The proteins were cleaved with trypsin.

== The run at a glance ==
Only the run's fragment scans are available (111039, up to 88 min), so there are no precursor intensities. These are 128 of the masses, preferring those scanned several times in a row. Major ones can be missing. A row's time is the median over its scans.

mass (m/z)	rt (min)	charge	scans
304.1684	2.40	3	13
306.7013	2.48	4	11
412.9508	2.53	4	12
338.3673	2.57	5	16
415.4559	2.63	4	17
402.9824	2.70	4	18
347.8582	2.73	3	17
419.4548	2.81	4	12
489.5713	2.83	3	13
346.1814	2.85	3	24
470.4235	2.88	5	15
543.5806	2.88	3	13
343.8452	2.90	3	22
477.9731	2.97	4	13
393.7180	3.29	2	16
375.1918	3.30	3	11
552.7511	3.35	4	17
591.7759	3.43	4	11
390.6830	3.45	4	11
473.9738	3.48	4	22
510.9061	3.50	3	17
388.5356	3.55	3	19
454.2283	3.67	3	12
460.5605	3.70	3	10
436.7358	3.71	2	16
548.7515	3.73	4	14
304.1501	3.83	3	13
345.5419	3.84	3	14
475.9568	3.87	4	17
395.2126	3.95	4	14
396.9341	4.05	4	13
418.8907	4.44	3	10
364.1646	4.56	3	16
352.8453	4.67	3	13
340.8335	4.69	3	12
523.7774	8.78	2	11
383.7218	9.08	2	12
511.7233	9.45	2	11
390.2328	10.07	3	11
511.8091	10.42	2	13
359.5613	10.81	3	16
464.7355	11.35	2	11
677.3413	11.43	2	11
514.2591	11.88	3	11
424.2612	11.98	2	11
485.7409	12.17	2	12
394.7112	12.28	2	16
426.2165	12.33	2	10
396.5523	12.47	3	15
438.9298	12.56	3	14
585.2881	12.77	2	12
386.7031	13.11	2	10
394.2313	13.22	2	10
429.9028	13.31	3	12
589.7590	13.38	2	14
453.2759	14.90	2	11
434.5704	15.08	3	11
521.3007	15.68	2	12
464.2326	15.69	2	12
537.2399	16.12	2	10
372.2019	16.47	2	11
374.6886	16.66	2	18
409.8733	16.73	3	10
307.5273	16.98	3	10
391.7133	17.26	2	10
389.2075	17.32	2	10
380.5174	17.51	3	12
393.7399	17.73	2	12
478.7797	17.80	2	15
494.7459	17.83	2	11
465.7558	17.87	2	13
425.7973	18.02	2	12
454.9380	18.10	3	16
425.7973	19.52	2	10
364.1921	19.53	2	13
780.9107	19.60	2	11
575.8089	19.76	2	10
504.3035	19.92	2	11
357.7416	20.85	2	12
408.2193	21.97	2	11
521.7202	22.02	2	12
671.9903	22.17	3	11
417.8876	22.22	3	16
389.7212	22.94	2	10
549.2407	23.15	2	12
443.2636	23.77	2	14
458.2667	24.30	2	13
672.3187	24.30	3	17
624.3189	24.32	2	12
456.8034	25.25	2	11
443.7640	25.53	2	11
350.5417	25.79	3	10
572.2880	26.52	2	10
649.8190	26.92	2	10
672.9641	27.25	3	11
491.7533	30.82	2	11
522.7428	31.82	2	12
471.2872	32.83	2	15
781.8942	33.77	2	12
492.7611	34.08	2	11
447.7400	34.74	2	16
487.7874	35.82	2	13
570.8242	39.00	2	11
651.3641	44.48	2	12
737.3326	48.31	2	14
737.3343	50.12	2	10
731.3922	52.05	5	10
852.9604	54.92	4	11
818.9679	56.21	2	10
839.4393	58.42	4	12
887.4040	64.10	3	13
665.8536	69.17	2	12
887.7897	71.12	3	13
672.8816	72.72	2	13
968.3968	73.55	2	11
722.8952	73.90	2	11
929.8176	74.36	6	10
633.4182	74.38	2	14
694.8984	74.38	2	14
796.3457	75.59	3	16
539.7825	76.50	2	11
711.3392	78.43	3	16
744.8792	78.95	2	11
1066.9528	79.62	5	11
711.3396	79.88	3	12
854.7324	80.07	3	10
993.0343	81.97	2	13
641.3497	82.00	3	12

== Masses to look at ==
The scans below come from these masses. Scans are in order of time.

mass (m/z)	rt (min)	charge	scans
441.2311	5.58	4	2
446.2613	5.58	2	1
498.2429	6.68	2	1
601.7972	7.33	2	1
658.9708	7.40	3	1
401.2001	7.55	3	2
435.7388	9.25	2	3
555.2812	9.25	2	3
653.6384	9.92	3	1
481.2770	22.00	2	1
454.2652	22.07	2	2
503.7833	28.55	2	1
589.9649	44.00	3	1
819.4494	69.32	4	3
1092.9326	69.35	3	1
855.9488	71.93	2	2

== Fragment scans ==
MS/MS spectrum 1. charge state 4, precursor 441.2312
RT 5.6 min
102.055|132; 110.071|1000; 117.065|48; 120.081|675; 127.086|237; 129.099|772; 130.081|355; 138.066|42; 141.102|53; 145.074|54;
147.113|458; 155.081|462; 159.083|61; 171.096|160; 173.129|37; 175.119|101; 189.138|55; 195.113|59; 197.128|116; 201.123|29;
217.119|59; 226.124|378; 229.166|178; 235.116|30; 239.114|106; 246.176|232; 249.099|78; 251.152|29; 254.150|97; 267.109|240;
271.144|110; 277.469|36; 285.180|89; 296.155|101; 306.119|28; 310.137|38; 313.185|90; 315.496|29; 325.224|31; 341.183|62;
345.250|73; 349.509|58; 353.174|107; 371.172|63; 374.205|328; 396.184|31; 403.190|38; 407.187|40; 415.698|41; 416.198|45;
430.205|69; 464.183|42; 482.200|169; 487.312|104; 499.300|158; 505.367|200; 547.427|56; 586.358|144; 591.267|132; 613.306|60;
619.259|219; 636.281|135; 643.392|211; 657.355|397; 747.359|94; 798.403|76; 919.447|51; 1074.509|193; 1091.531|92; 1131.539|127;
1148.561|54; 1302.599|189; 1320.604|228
Annotation: y1 +K (147.113); y3 +VV (345.250); y3++ (173.129); y6 +SGP (586.358); b2 +HE (267.109); b4 +SQ (482.200); b5 +H (619.259); b5++ (310.137); b6 +K (747.359); b12 (1320.604); y7-H2O++ (313.185); b2-H2O (249.099); b4-H2O (464.183); b12-H2O (1302.599); a2 (239.114); a5 (591.267); int(GPV) (254.150); int(SGPV) (341.183); Imm-E (102.055); Imm-H (110.071); Imm-F (120.081)
Best candidate: HESQHKPQFGSGPVVK [very strong]

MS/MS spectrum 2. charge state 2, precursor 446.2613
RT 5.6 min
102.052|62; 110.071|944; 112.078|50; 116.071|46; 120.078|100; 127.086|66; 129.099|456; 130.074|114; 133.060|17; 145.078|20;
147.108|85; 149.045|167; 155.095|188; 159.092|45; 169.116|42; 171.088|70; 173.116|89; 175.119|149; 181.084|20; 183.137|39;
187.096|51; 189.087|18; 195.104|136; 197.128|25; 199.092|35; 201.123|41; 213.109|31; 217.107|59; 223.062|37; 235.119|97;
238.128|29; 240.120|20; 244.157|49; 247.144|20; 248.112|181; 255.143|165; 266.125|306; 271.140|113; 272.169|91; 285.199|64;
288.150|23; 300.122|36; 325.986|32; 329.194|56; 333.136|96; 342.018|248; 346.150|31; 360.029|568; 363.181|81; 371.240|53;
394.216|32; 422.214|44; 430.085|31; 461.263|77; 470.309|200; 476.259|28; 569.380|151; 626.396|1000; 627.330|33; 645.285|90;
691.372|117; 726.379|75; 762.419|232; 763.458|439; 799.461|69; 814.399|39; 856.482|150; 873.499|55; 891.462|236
Annotation: y1 +R (175.119); y2 +P (272.169); y3 +V (371.240); y4 +V (470.309); y5 +V (569.380); y6 +G (626.396); y7 +H (763.458); b3 +GAH (266.125); b5 +GV (422.214); y2-NH3 (255.143); b3-H2O (248.112); a3 (238.128); int(VP) (197.128); Imm-H (110.071)
Best candidate: GAHGVVVPR [very strong]

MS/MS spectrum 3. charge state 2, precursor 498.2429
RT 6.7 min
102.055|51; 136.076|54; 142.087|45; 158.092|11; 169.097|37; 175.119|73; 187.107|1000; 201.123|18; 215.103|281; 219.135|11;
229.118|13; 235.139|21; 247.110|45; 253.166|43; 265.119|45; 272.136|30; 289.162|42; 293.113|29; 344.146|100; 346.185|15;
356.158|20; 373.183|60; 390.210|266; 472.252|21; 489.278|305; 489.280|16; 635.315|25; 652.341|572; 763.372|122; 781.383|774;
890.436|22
Annotation: y1 +R (175.119); y2 +N (289.162); y3 +T (390.210); y4 +V (489.278); y5 +Y (652.341); y6 +E (781.383); b2 +DV (215.103); b3 +E (344.146); y1-NH3 (158.092); y2-NH3 (272.136); y3-NH3 (373.183); y4-NH3 (472.252); y5-NH3 (635.315); y6-H2O (763.372); a2 (187.107); int(VT) (201.123); int(VE) (229.118); int(EY-CO) (265.119); int(EY) (293.113); Imm-E (102.055); Imm-Y (136.076)
Best candidate: DVEYVTNR [very strong]

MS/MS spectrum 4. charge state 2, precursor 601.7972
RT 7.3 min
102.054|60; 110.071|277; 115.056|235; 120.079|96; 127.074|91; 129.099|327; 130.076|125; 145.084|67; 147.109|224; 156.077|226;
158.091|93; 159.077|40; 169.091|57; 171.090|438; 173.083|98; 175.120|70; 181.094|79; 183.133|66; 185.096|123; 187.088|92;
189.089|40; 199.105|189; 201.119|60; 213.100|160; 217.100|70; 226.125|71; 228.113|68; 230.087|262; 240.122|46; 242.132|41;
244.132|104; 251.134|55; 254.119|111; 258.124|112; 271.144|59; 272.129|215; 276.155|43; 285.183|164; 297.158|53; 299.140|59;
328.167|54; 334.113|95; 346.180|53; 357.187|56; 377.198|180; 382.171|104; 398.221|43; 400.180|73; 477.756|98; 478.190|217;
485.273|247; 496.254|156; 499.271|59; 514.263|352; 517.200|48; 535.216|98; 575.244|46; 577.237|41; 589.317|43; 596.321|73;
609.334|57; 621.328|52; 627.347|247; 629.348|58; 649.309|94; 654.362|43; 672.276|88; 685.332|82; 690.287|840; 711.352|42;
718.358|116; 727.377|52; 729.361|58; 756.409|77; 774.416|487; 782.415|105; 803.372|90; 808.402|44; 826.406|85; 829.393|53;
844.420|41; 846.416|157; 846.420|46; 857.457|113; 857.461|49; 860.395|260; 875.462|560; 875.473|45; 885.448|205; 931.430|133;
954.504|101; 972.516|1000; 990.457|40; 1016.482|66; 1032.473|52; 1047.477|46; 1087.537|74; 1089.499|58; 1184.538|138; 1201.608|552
Annotation: y2 +EK (276.155); y3 +T (377.198); y4 +H (514.263); y5 +I (627.347); y6 +F (774.416); y7 +T (875.462); y8 +P (972.516); y9 +D (1087.537); b6 (575.244); y4-H2O (496.254); y5-H2O (609.334); y6-H2O (756.409); y7-H2O (857.457); y8-H2O (954.504); y8-H2O++ (477.756); int(FIH) (398.221); int(PTFIH) (596.321); Imm-E (102.054); Imm-H (110.071); Imm-F (120.079)
Best candidate: GGDPTFIHTEK as its M+1 isotope [very strong]

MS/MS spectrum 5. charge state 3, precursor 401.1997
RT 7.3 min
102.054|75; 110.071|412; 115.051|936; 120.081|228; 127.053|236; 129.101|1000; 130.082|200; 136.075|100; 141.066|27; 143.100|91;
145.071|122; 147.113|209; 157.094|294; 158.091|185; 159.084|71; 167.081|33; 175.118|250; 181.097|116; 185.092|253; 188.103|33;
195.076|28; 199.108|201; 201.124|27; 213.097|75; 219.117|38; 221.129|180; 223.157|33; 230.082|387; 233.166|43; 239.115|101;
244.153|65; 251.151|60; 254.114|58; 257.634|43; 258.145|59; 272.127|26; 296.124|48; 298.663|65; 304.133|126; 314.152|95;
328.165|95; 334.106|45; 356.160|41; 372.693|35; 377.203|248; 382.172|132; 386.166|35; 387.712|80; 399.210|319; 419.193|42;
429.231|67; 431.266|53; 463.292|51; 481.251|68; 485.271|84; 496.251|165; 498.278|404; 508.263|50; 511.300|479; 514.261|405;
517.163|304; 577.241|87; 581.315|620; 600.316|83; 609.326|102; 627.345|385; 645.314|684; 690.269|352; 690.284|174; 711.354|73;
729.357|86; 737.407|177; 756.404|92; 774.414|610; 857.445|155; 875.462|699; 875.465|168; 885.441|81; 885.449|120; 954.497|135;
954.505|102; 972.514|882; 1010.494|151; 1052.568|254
Annotation: y1 +K (147.113); y3 +TE (377.203); y4 +H (514.261); y4++ (257.634); y5 +I (627.345); y6 +F (774.414); y6++ (387.712); y7 +T (875.462); y8 +P (972.514); b2 +GG (115.051); y1-H2O (129.101); y2-H2O (258.145); y4-H2O (496.251); y6-H2O (756.404); y7-H2O (857.445); y7-H2O++ (429.231); y8-H2O (954.505); Imm-E (102.054); Imm-H (110.071); Imm-F (120.081)
Best candidate: GGDPTFIHTEK [very strong]

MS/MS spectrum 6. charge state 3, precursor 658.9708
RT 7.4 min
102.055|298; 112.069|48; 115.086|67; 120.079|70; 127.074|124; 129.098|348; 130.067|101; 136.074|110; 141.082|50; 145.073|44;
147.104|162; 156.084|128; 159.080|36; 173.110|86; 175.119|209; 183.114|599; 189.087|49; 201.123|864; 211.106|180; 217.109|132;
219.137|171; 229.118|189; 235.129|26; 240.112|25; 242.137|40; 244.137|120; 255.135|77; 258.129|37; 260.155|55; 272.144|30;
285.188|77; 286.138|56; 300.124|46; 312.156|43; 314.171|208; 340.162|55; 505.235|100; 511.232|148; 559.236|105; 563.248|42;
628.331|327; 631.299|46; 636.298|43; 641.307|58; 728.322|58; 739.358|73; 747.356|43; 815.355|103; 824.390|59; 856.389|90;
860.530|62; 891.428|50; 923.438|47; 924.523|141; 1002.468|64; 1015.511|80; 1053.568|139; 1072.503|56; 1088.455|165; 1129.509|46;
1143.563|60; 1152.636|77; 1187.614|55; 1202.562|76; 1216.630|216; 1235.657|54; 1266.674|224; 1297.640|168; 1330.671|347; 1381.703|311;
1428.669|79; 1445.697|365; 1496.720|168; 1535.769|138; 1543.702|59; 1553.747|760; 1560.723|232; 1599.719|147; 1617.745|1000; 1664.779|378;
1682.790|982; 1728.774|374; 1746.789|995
Annotation: y1 +R (175.119); y7 (924.523); y8 +E (1053.568); y9 +Y (1216.630); y10 +N (1330.671); y11 +D (1445.697); y12 +D (1560.723); y13 +G (1617.745); y14 +E (1746.789); y15++ +V (923.438); b2 +EV (229.118); y9-CH4SO (1152.636); y10-CH4SO (1266.674); y11-CH4SO (1381.703); y11-NH3 (1428.669); y12-CH4SO (1496.720); y12-NH3 (1543.702); y13-CH4SO (1553.747); y14-CH4SO (1682.790); y14-H2O (1728.774); y15-CH4SO++ (891.428); b2-H2O (211.106); a1 (102.055); a2 (201.123); int(VEG) (286.138); Imm-Y (136.074)
Best candidate: EVEGDDNYERPVM[+15.9949]IHR [very strong]

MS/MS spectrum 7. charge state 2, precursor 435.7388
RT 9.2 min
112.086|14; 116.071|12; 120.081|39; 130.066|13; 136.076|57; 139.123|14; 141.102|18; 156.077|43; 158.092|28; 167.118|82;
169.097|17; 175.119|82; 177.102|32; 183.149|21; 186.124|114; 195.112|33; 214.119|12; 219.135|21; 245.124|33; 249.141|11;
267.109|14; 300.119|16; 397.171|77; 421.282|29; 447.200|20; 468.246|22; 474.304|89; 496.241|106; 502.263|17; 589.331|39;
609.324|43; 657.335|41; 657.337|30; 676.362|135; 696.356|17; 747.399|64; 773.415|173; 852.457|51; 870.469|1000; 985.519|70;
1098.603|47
Annotation: y1 +R (175.119); y4 +VLS (474.304); y5 +D (589.331); y6 +S (676.362); y7 +A (747.399); b2 +[+26.0157]-PA (195.112); b4 +SD (397.171); b5 +V (496.241); b6 +L (609.324); b7 +S (696.356); y1-NH3 (158.092); y2-NH3 (245.124); b2-H2O (177.102); a2 (167.118); a5 (468.246); prec (870.469); Imm-R-NH3 (112.086)
Best candidate: [+26.0157]-PASDVLSR [strong]

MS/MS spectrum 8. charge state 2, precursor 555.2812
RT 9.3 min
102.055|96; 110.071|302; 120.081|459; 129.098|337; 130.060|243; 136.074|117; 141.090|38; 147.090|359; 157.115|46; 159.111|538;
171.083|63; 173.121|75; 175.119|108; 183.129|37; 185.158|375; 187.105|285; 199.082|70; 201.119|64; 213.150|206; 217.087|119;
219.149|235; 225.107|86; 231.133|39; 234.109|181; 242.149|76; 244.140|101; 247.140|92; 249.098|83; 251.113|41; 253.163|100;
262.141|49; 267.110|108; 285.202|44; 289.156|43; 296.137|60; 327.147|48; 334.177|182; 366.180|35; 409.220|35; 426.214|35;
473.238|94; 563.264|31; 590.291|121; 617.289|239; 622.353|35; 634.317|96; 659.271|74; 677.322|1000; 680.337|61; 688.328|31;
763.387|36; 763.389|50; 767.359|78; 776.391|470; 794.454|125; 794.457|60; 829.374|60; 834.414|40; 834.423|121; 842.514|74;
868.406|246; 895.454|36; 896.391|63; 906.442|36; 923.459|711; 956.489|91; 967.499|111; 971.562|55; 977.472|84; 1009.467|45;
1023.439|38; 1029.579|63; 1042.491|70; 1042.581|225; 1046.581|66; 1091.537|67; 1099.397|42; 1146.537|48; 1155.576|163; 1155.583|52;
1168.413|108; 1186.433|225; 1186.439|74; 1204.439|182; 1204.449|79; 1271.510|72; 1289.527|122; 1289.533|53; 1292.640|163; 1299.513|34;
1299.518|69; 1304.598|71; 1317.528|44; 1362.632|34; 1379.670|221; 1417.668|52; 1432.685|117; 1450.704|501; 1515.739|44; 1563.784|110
Annotation: y1 +R (175.119); y5 (590.291); y6 +S (677.322); y7 +V (776.391); y8 +F (923.459); b2 +SV (187.105); b3 +F (334.177); a2 (159.111); Imm-E (102.055); Imm-F (120.081)
Best candidate: SVFVSTNAER [very strong]

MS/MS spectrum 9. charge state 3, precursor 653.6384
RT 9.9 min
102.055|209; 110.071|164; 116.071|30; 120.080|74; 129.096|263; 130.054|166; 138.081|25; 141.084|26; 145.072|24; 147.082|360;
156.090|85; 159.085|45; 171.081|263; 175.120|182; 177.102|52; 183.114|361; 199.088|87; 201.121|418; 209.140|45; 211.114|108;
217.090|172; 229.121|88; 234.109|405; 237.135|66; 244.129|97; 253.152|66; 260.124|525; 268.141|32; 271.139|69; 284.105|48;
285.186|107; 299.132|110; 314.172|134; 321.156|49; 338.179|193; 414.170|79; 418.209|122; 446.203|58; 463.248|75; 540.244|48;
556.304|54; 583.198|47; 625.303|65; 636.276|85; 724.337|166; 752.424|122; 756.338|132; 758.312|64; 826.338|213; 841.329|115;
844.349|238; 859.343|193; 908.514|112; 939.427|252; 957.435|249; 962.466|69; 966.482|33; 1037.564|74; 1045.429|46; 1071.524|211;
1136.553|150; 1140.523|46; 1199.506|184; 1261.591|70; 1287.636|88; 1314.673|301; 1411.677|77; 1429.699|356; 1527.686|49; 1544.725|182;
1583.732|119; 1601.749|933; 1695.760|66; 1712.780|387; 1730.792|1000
Against scan 6, the neutral mass is about 16.00 Da lighter. Shared peaks include that scan's b2 and y1. Moved by the same mass: scan 6's y8 to 1037.564, y10 to 1314.673, y11 to 1429.699, y12 to 1544.725, y13 to 1601.749.
Annotation: y1 +R (175.120); y4 +MIH (556.304); y6 +PV (752.424); y8 +ER (1037.564); y10 +NY (1314.673); y11 +D (1429.699); y12 +D (1544.725); y13 +G (1601.749); y14 +E (1730.792); b2 +EV (229.121); y13-H2O (1583.732); y14-H2O (1712.780); a1 (102.055); a2 (201.121); Imm-H (110.071)
Best candidate: EVEGDDNYERPVMIHR [very strong]

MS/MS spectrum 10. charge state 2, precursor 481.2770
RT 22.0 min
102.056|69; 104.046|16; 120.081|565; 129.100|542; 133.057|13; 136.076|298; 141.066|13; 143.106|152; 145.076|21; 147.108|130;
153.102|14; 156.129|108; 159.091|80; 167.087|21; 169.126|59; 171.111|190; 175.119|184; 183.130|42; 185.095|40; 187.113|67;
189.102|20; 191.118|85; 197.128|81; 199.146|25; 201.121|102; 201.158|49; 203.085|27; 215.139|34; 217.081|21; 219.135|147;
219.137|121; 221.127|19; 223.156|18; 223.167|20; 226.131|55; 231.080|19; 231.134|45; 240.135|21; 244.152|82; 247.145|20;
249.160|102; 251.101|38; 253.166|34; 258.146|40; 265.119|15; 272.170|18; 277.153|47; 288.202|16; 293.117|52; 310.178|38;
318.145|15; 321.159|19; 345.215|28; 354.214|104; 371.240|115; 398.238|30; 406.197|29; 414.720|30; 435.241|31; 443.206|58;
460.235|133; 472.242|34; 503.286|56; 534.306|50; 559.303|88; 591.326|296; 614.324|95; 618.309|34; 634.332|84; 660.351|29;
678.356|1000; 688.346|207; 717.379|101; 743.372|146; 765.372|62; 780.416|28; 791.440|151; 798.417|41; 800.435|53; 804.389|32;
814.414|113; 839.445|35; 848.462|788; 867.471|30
Annotation: y1 +R (175.119); y3 +PV (371.240); y4 +Y (534.306); y5 +G (591.326); y6 +S (678.356); y7 +I (791.440); y8 +G (848.462); b2 +IG (171.111); y3-NH3 (354.214); y6-H2O (660.351); b2-H2O (153.102); int(GIS-H2O) (240.135); int(GIS) (258.146); int(GYP) (318.145); Imm-Y (136.076)
Best candidate: IGISGYPVR [very strong]

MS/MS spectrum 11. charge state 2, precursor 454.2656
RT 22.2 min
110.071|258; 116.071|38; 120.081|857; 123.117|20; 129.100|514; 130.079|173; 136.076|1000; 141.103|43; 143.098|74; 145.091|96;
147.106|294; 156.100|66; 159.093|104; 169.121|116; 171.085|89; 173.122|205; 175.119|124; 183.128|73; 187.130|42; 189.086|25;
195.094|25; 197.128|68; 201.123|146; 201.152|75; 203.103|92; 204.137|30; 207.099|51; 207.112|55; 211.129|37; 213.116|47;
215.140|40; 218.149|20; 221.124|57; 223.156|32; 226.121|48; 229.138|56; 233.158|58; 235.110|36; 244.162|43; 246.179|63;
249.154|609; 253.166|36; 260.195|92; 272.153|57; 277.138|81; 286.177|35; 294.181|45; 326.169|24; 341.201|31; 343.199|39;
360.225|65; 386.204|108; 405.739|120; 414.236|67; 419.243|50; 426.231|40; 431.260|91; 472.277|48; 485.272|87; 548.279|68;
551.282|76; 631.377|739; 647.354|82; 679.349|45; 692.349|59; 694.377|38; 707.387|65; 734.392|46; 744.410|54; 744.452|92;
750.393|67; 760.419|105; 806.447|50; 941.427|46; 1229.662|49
Annotation: y2 +VK (246.179); y3 +N (360.225); y4 +A (431.260); y6 +SL (631.377); y7 +I (744.452); y3-NH3 (343.199); y4-NH3 (414.236); int(SLAN) (386.204); Imm-Y (136.076)
Best candidate: YISLANVK [strong]

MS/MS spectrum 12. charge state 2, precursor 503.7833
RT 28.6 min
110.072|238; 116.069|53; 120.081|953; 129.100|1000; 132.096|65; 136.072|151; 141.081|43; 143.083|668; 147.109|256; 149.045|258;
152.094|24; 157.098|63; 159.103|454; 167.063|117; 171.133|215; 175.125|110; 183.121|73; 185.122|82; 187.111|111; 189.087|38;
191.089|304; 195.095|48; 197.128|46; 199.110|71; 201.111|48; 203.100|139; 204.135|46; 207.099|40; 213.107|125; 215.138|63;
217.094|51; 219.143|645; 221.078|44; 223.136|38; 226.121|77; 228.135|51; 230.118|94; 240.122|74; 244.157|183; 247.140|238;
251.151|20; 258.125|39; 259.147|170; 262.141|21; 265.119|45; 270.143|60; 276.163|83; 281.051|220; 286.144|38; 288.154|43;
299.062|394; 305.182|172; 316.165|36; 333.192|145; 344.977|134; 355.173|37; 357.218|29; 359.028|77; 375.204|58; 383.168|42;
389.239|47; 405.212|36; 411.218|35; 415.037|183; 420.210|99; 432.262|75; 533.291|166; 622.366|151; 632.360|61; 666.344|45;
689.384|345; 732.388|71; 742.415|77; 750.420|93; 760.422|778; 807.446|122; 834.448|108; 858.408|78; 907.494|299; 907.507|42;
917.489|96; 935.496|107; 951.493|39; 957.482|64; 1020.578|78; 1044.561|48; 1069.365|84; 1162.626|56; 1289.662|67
Annotation: y3 +GTK (305.182); y4 +D (420.210); y5 +L (533.291); y6 +V (632.360); y7 +G (689.384); y8 +A (760.422); y9 +F (907.494); b4 (375.204); y3-NH3 (288.154); y8-H2O (742.415); int(AGV) (228.135); Imm-F (120.081)
Best candidate: VFAGVLDGTK [very strong]

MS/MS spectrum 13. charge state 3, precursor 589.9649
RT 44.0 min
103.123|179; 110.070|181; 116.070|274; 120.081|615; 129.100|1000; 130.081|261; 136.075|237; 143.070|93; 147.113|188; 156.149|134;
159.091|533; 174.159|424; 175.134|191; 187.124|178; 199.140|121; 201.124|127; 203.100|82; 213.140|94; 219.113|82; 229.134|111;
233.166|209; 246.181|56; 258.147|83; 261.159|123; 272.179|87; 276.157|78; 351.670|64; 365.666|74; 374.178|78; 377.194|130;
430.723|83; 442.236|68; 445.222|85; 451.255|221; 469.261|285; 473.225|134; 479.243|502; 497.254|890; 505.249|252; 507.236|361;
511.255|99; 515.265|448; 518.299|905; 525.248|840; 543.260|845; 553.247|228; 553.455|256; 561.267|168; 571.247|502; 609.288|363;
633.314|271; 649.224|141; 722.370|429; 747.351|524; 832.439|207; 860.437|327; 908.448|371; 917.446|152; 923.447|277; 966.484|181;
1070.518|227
Annotation: y1 +K (147.113); y2 +E (276.157); y3++ +E (203.100); y5 +FG (609.288); y6 +L (722.370); y7 +W (908.448); b3 +RGY (377.194); b4 +Q (505.249); b5 +Q (633.314); b6 +N (747.351); b6++ (374.178); b7 +L (860.437); b7++ (430.723); y2-H2O (258.147); b6-NH3++ (365.666); a7 (832.439); Imm-F (120.081); Imm-Y (136.075); Imm-W (159.091)
Best candidate: RGYQQNLWLFGEEK [very strong]

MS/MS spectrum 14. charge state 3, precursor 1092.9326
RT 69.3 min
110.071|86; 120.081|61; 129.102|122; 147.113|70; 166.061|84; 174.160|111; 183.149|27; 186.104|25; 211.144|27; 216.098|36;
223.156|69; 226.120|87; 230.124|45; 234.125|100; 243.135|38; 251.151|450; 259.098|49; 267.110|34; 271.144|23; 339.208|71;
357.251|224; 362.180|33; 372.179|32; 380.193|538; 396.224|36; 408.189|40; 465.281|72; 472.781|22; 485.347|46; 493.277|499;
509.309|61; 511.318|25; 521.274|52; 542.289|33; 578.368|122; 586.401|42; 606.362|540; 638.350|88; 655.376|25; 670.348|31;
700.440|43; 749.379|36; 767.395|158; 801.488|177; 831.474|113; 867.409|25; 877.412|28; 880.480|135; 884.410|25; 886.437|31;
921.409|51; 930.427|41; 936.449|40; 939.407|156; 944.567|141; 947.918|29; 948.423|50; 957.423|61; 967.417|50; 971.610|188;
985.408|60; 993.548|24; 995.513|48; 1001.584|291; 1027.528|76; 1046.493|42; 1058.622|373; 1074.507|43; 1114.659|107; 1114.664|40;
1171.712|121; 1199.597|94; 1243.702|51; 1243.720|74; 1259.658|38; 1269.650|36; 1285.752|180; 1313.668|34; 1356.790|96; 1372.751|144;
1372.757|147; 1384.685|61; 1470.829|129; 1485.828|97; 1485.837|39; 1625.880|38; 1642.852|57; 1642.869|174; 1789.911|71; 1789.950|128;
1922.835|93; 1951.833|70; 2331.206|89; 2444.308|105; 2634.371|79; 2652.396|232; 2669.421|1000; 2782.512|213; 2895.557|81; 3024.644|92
Annotation: y1 +K (147.113); y3 +PL (357.251); y4 +K (485.347); y5 +T (586.401); y6 +N (700.440); y7 +T (801.488); y10 +SGI (1058.622); y11 +L (1171.712); y12 +N (1285.752); y13 +A (1356.790); y14 +N (1470.829); y16 +GD (1642.869); y17 +F (1789.950); y22 (2331.206); y23 +L (2444.308); y25 +PQ (2669.421); y26 +L (2782.512); y27 +I (2895.557); y28 +E (3024.644); b2 +LH (251.151); b3 +E (380.193); b4 +I (493.277); b5 +L (606.362); b7 +PQ (831.474); b8 +L (944.567); b8++ (472.781); b9 +G (1001.584); b10 +I (1114.664); b11 +E (1243.702); b12 +E (1372.751); b13 +I (1485.828); b18++ (995.513); y1-H2O (129.102); y25-NH3 (2652.396); b3-H2O (362.180); a2 (223.156); a4 (465.281); a5 (578.368); int(LP-CO) (183.149); int(LP) (211.144); int(TN) (216.098); int(PQ) (226.120); int(EI) (243.135); int(HE) (267.110); int(IEE) (372.179); int(PQLG) (396.224); int(PQLGI) (509.309); int(PQLGIE) (638.350); Imm-H (110.071); Imm-F (120.081)
Best candidate: LHEILPQLGIEEIFGDNANLSGITNTKPLK as its M+2 isotope [very strong]

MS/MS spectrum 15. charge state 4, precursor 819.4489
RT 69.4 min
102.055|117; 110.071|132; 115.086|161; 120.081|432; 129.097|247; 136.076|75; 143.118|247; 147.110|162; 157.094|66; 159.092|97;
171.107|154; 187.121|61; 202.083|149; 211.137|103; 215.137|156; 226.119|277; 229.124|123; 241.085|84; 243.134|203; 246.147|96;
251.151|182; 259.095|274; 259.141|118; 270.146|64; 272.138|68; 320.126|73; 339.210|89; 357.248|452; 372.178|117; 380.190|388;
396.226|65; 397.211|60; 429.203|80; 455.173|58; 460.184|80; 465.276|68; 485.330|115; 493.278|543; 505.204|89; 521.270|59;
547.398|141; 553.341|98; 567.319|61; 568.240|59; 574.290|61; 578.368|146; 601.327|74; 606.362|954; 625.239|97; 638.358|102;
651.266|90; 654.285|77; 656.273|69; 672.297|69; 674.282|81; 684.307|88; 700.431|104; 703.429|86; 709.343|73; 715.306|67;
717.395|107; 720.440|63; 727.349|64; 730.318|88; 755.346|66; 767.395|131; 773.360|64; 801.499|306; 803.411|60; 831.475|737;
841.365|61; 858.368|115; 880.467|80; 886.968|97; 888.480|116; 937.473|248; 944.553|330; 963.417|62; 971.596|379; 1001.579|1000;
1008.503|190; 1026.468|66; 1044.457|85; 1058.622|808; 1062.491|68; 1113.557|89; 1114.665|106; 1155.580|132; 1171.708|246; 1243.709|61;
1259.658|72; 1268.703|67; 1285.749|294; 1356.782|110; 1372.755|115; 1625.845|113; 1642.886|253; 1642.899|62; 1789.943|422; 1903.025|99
Annotation: y1 +K (147.110); y3 +PL (357.248); y6 +NTK (700.431); y9 +GIT (971.596); y10 +S (1058.622); y11 +L (1171.708); y12 +N (1285.749); y13 +A (1356.782); y16 +GDN (1642.886); y17 +F (1789.943); y18 +I (1903.025); b2 +LH (251.151); b3 +E (380.190); b4 +I (493.278); b5 +L (606.362); b7 +PQ (831.475); b8 +L (944.553); b9 +G (1001.579); b10 +I (1114.665); b11 +E (1243.709); b12 +E (1372.755); y16-NH3 (1625.845); y17-NH3++ (886.968); a5 (578.368); int(IT) (215.137); int(PQ) (226.119); int(EI) (243.134); int(EE) (259.095); int(FGD) (320.126); int(IEE) (372.178); int(PQLG) (396.226); Imm-E (102.055); Imm-H (110.071); Imm-F (120.081)
Best candidate: LHEILPQLGIEEIFGDNANLSGITNTKPLK [very strong]

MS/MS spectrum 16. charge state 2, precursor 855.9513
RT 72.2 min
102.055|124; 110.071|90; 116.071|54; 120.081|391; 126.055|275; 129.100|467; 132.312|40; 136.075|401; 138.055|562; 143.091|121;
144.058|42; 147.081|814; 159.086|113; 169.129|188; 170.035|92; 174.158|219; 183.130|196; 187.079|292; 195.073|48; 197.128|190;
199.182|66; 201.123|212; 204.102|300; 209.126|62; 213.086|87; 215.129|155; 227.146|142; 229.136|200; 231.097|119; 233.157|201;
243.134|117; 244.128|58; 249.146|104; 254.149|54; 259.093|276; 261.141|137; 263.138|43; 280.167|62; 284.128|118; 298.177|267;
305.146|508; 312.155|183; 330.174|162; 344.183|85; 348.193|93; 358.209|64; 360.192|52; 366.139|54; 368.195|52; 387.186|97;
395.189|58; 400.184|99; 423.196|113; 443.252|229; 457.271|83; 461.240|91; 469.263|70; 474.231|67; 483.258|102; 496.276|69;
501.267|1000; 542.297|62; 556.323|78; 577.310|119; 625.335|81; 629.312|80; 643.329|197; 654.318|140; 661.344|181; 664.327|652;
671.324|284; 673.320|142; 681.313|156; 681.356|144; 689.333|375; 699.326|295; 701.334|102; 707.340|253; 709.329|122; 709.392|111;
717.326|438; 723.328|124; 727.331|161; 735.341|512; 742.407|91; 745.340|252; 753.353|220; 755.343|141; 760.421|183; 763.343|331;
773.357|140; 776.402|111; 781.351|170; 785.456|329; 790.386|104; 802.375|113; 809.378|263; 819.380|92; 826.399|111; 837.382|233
Annotation: y2 +GQ (204.102); y3 +T (305.146); y5 +PV (501.267); y6 +Y (664.327); b2 +VT (201.123); b4 +EL (443.252); b5 +L (556.323); b7 +GF (760.421); y4-NH3 (387.186); y5-H2O (483.258); b3-H2O (312.155); b7-H2O (742.407); int(PVT-H2O) (280.167); int(PVT) (298.177); int(TEL) (344.183); int(VYP) (360.192); int(TVYP) (461.240); Imm-E (102.055); Imm-F (120.081); Imm-Y (136.075)
Best candidate: VTELLGFSTVYPVTGQ [very strong]

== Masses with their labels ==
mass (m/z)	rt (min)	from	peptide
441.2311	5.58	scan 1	HESQHKPQFGSGPVVK
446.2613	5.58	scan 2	GAHGVVVPR
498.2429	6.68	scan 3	DVEYVTNR
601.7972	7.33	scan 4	GGDPTFIHTEK as its M+1 isotope
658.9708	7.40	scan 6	EVEGDDNYERPVM[+15.9949]IHR
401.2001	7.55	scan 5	GGDPTFIHTEK
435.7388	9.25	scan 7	[+26.0157]-PASDVLSR
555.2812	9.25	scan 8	SVFVSTNAER
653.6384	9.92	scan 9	EVEGDDNYERPVMIHR
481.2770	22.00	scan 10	IGISGYPVR
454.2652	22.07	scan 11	YISLANVK
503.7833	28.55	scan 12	VFAGVLDGTK
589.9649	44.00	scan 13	RGYQQNLWLFGEEK
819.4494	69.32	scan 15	LHEILPQLGIEEIFGDNANLSGITNTKPLK
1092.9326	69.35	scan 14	LHEILPQLGIEEIFGDNANLSGITNTKPLK as its M+2 isotope
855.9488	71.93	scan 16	VTELLGFSTVYPVTGQ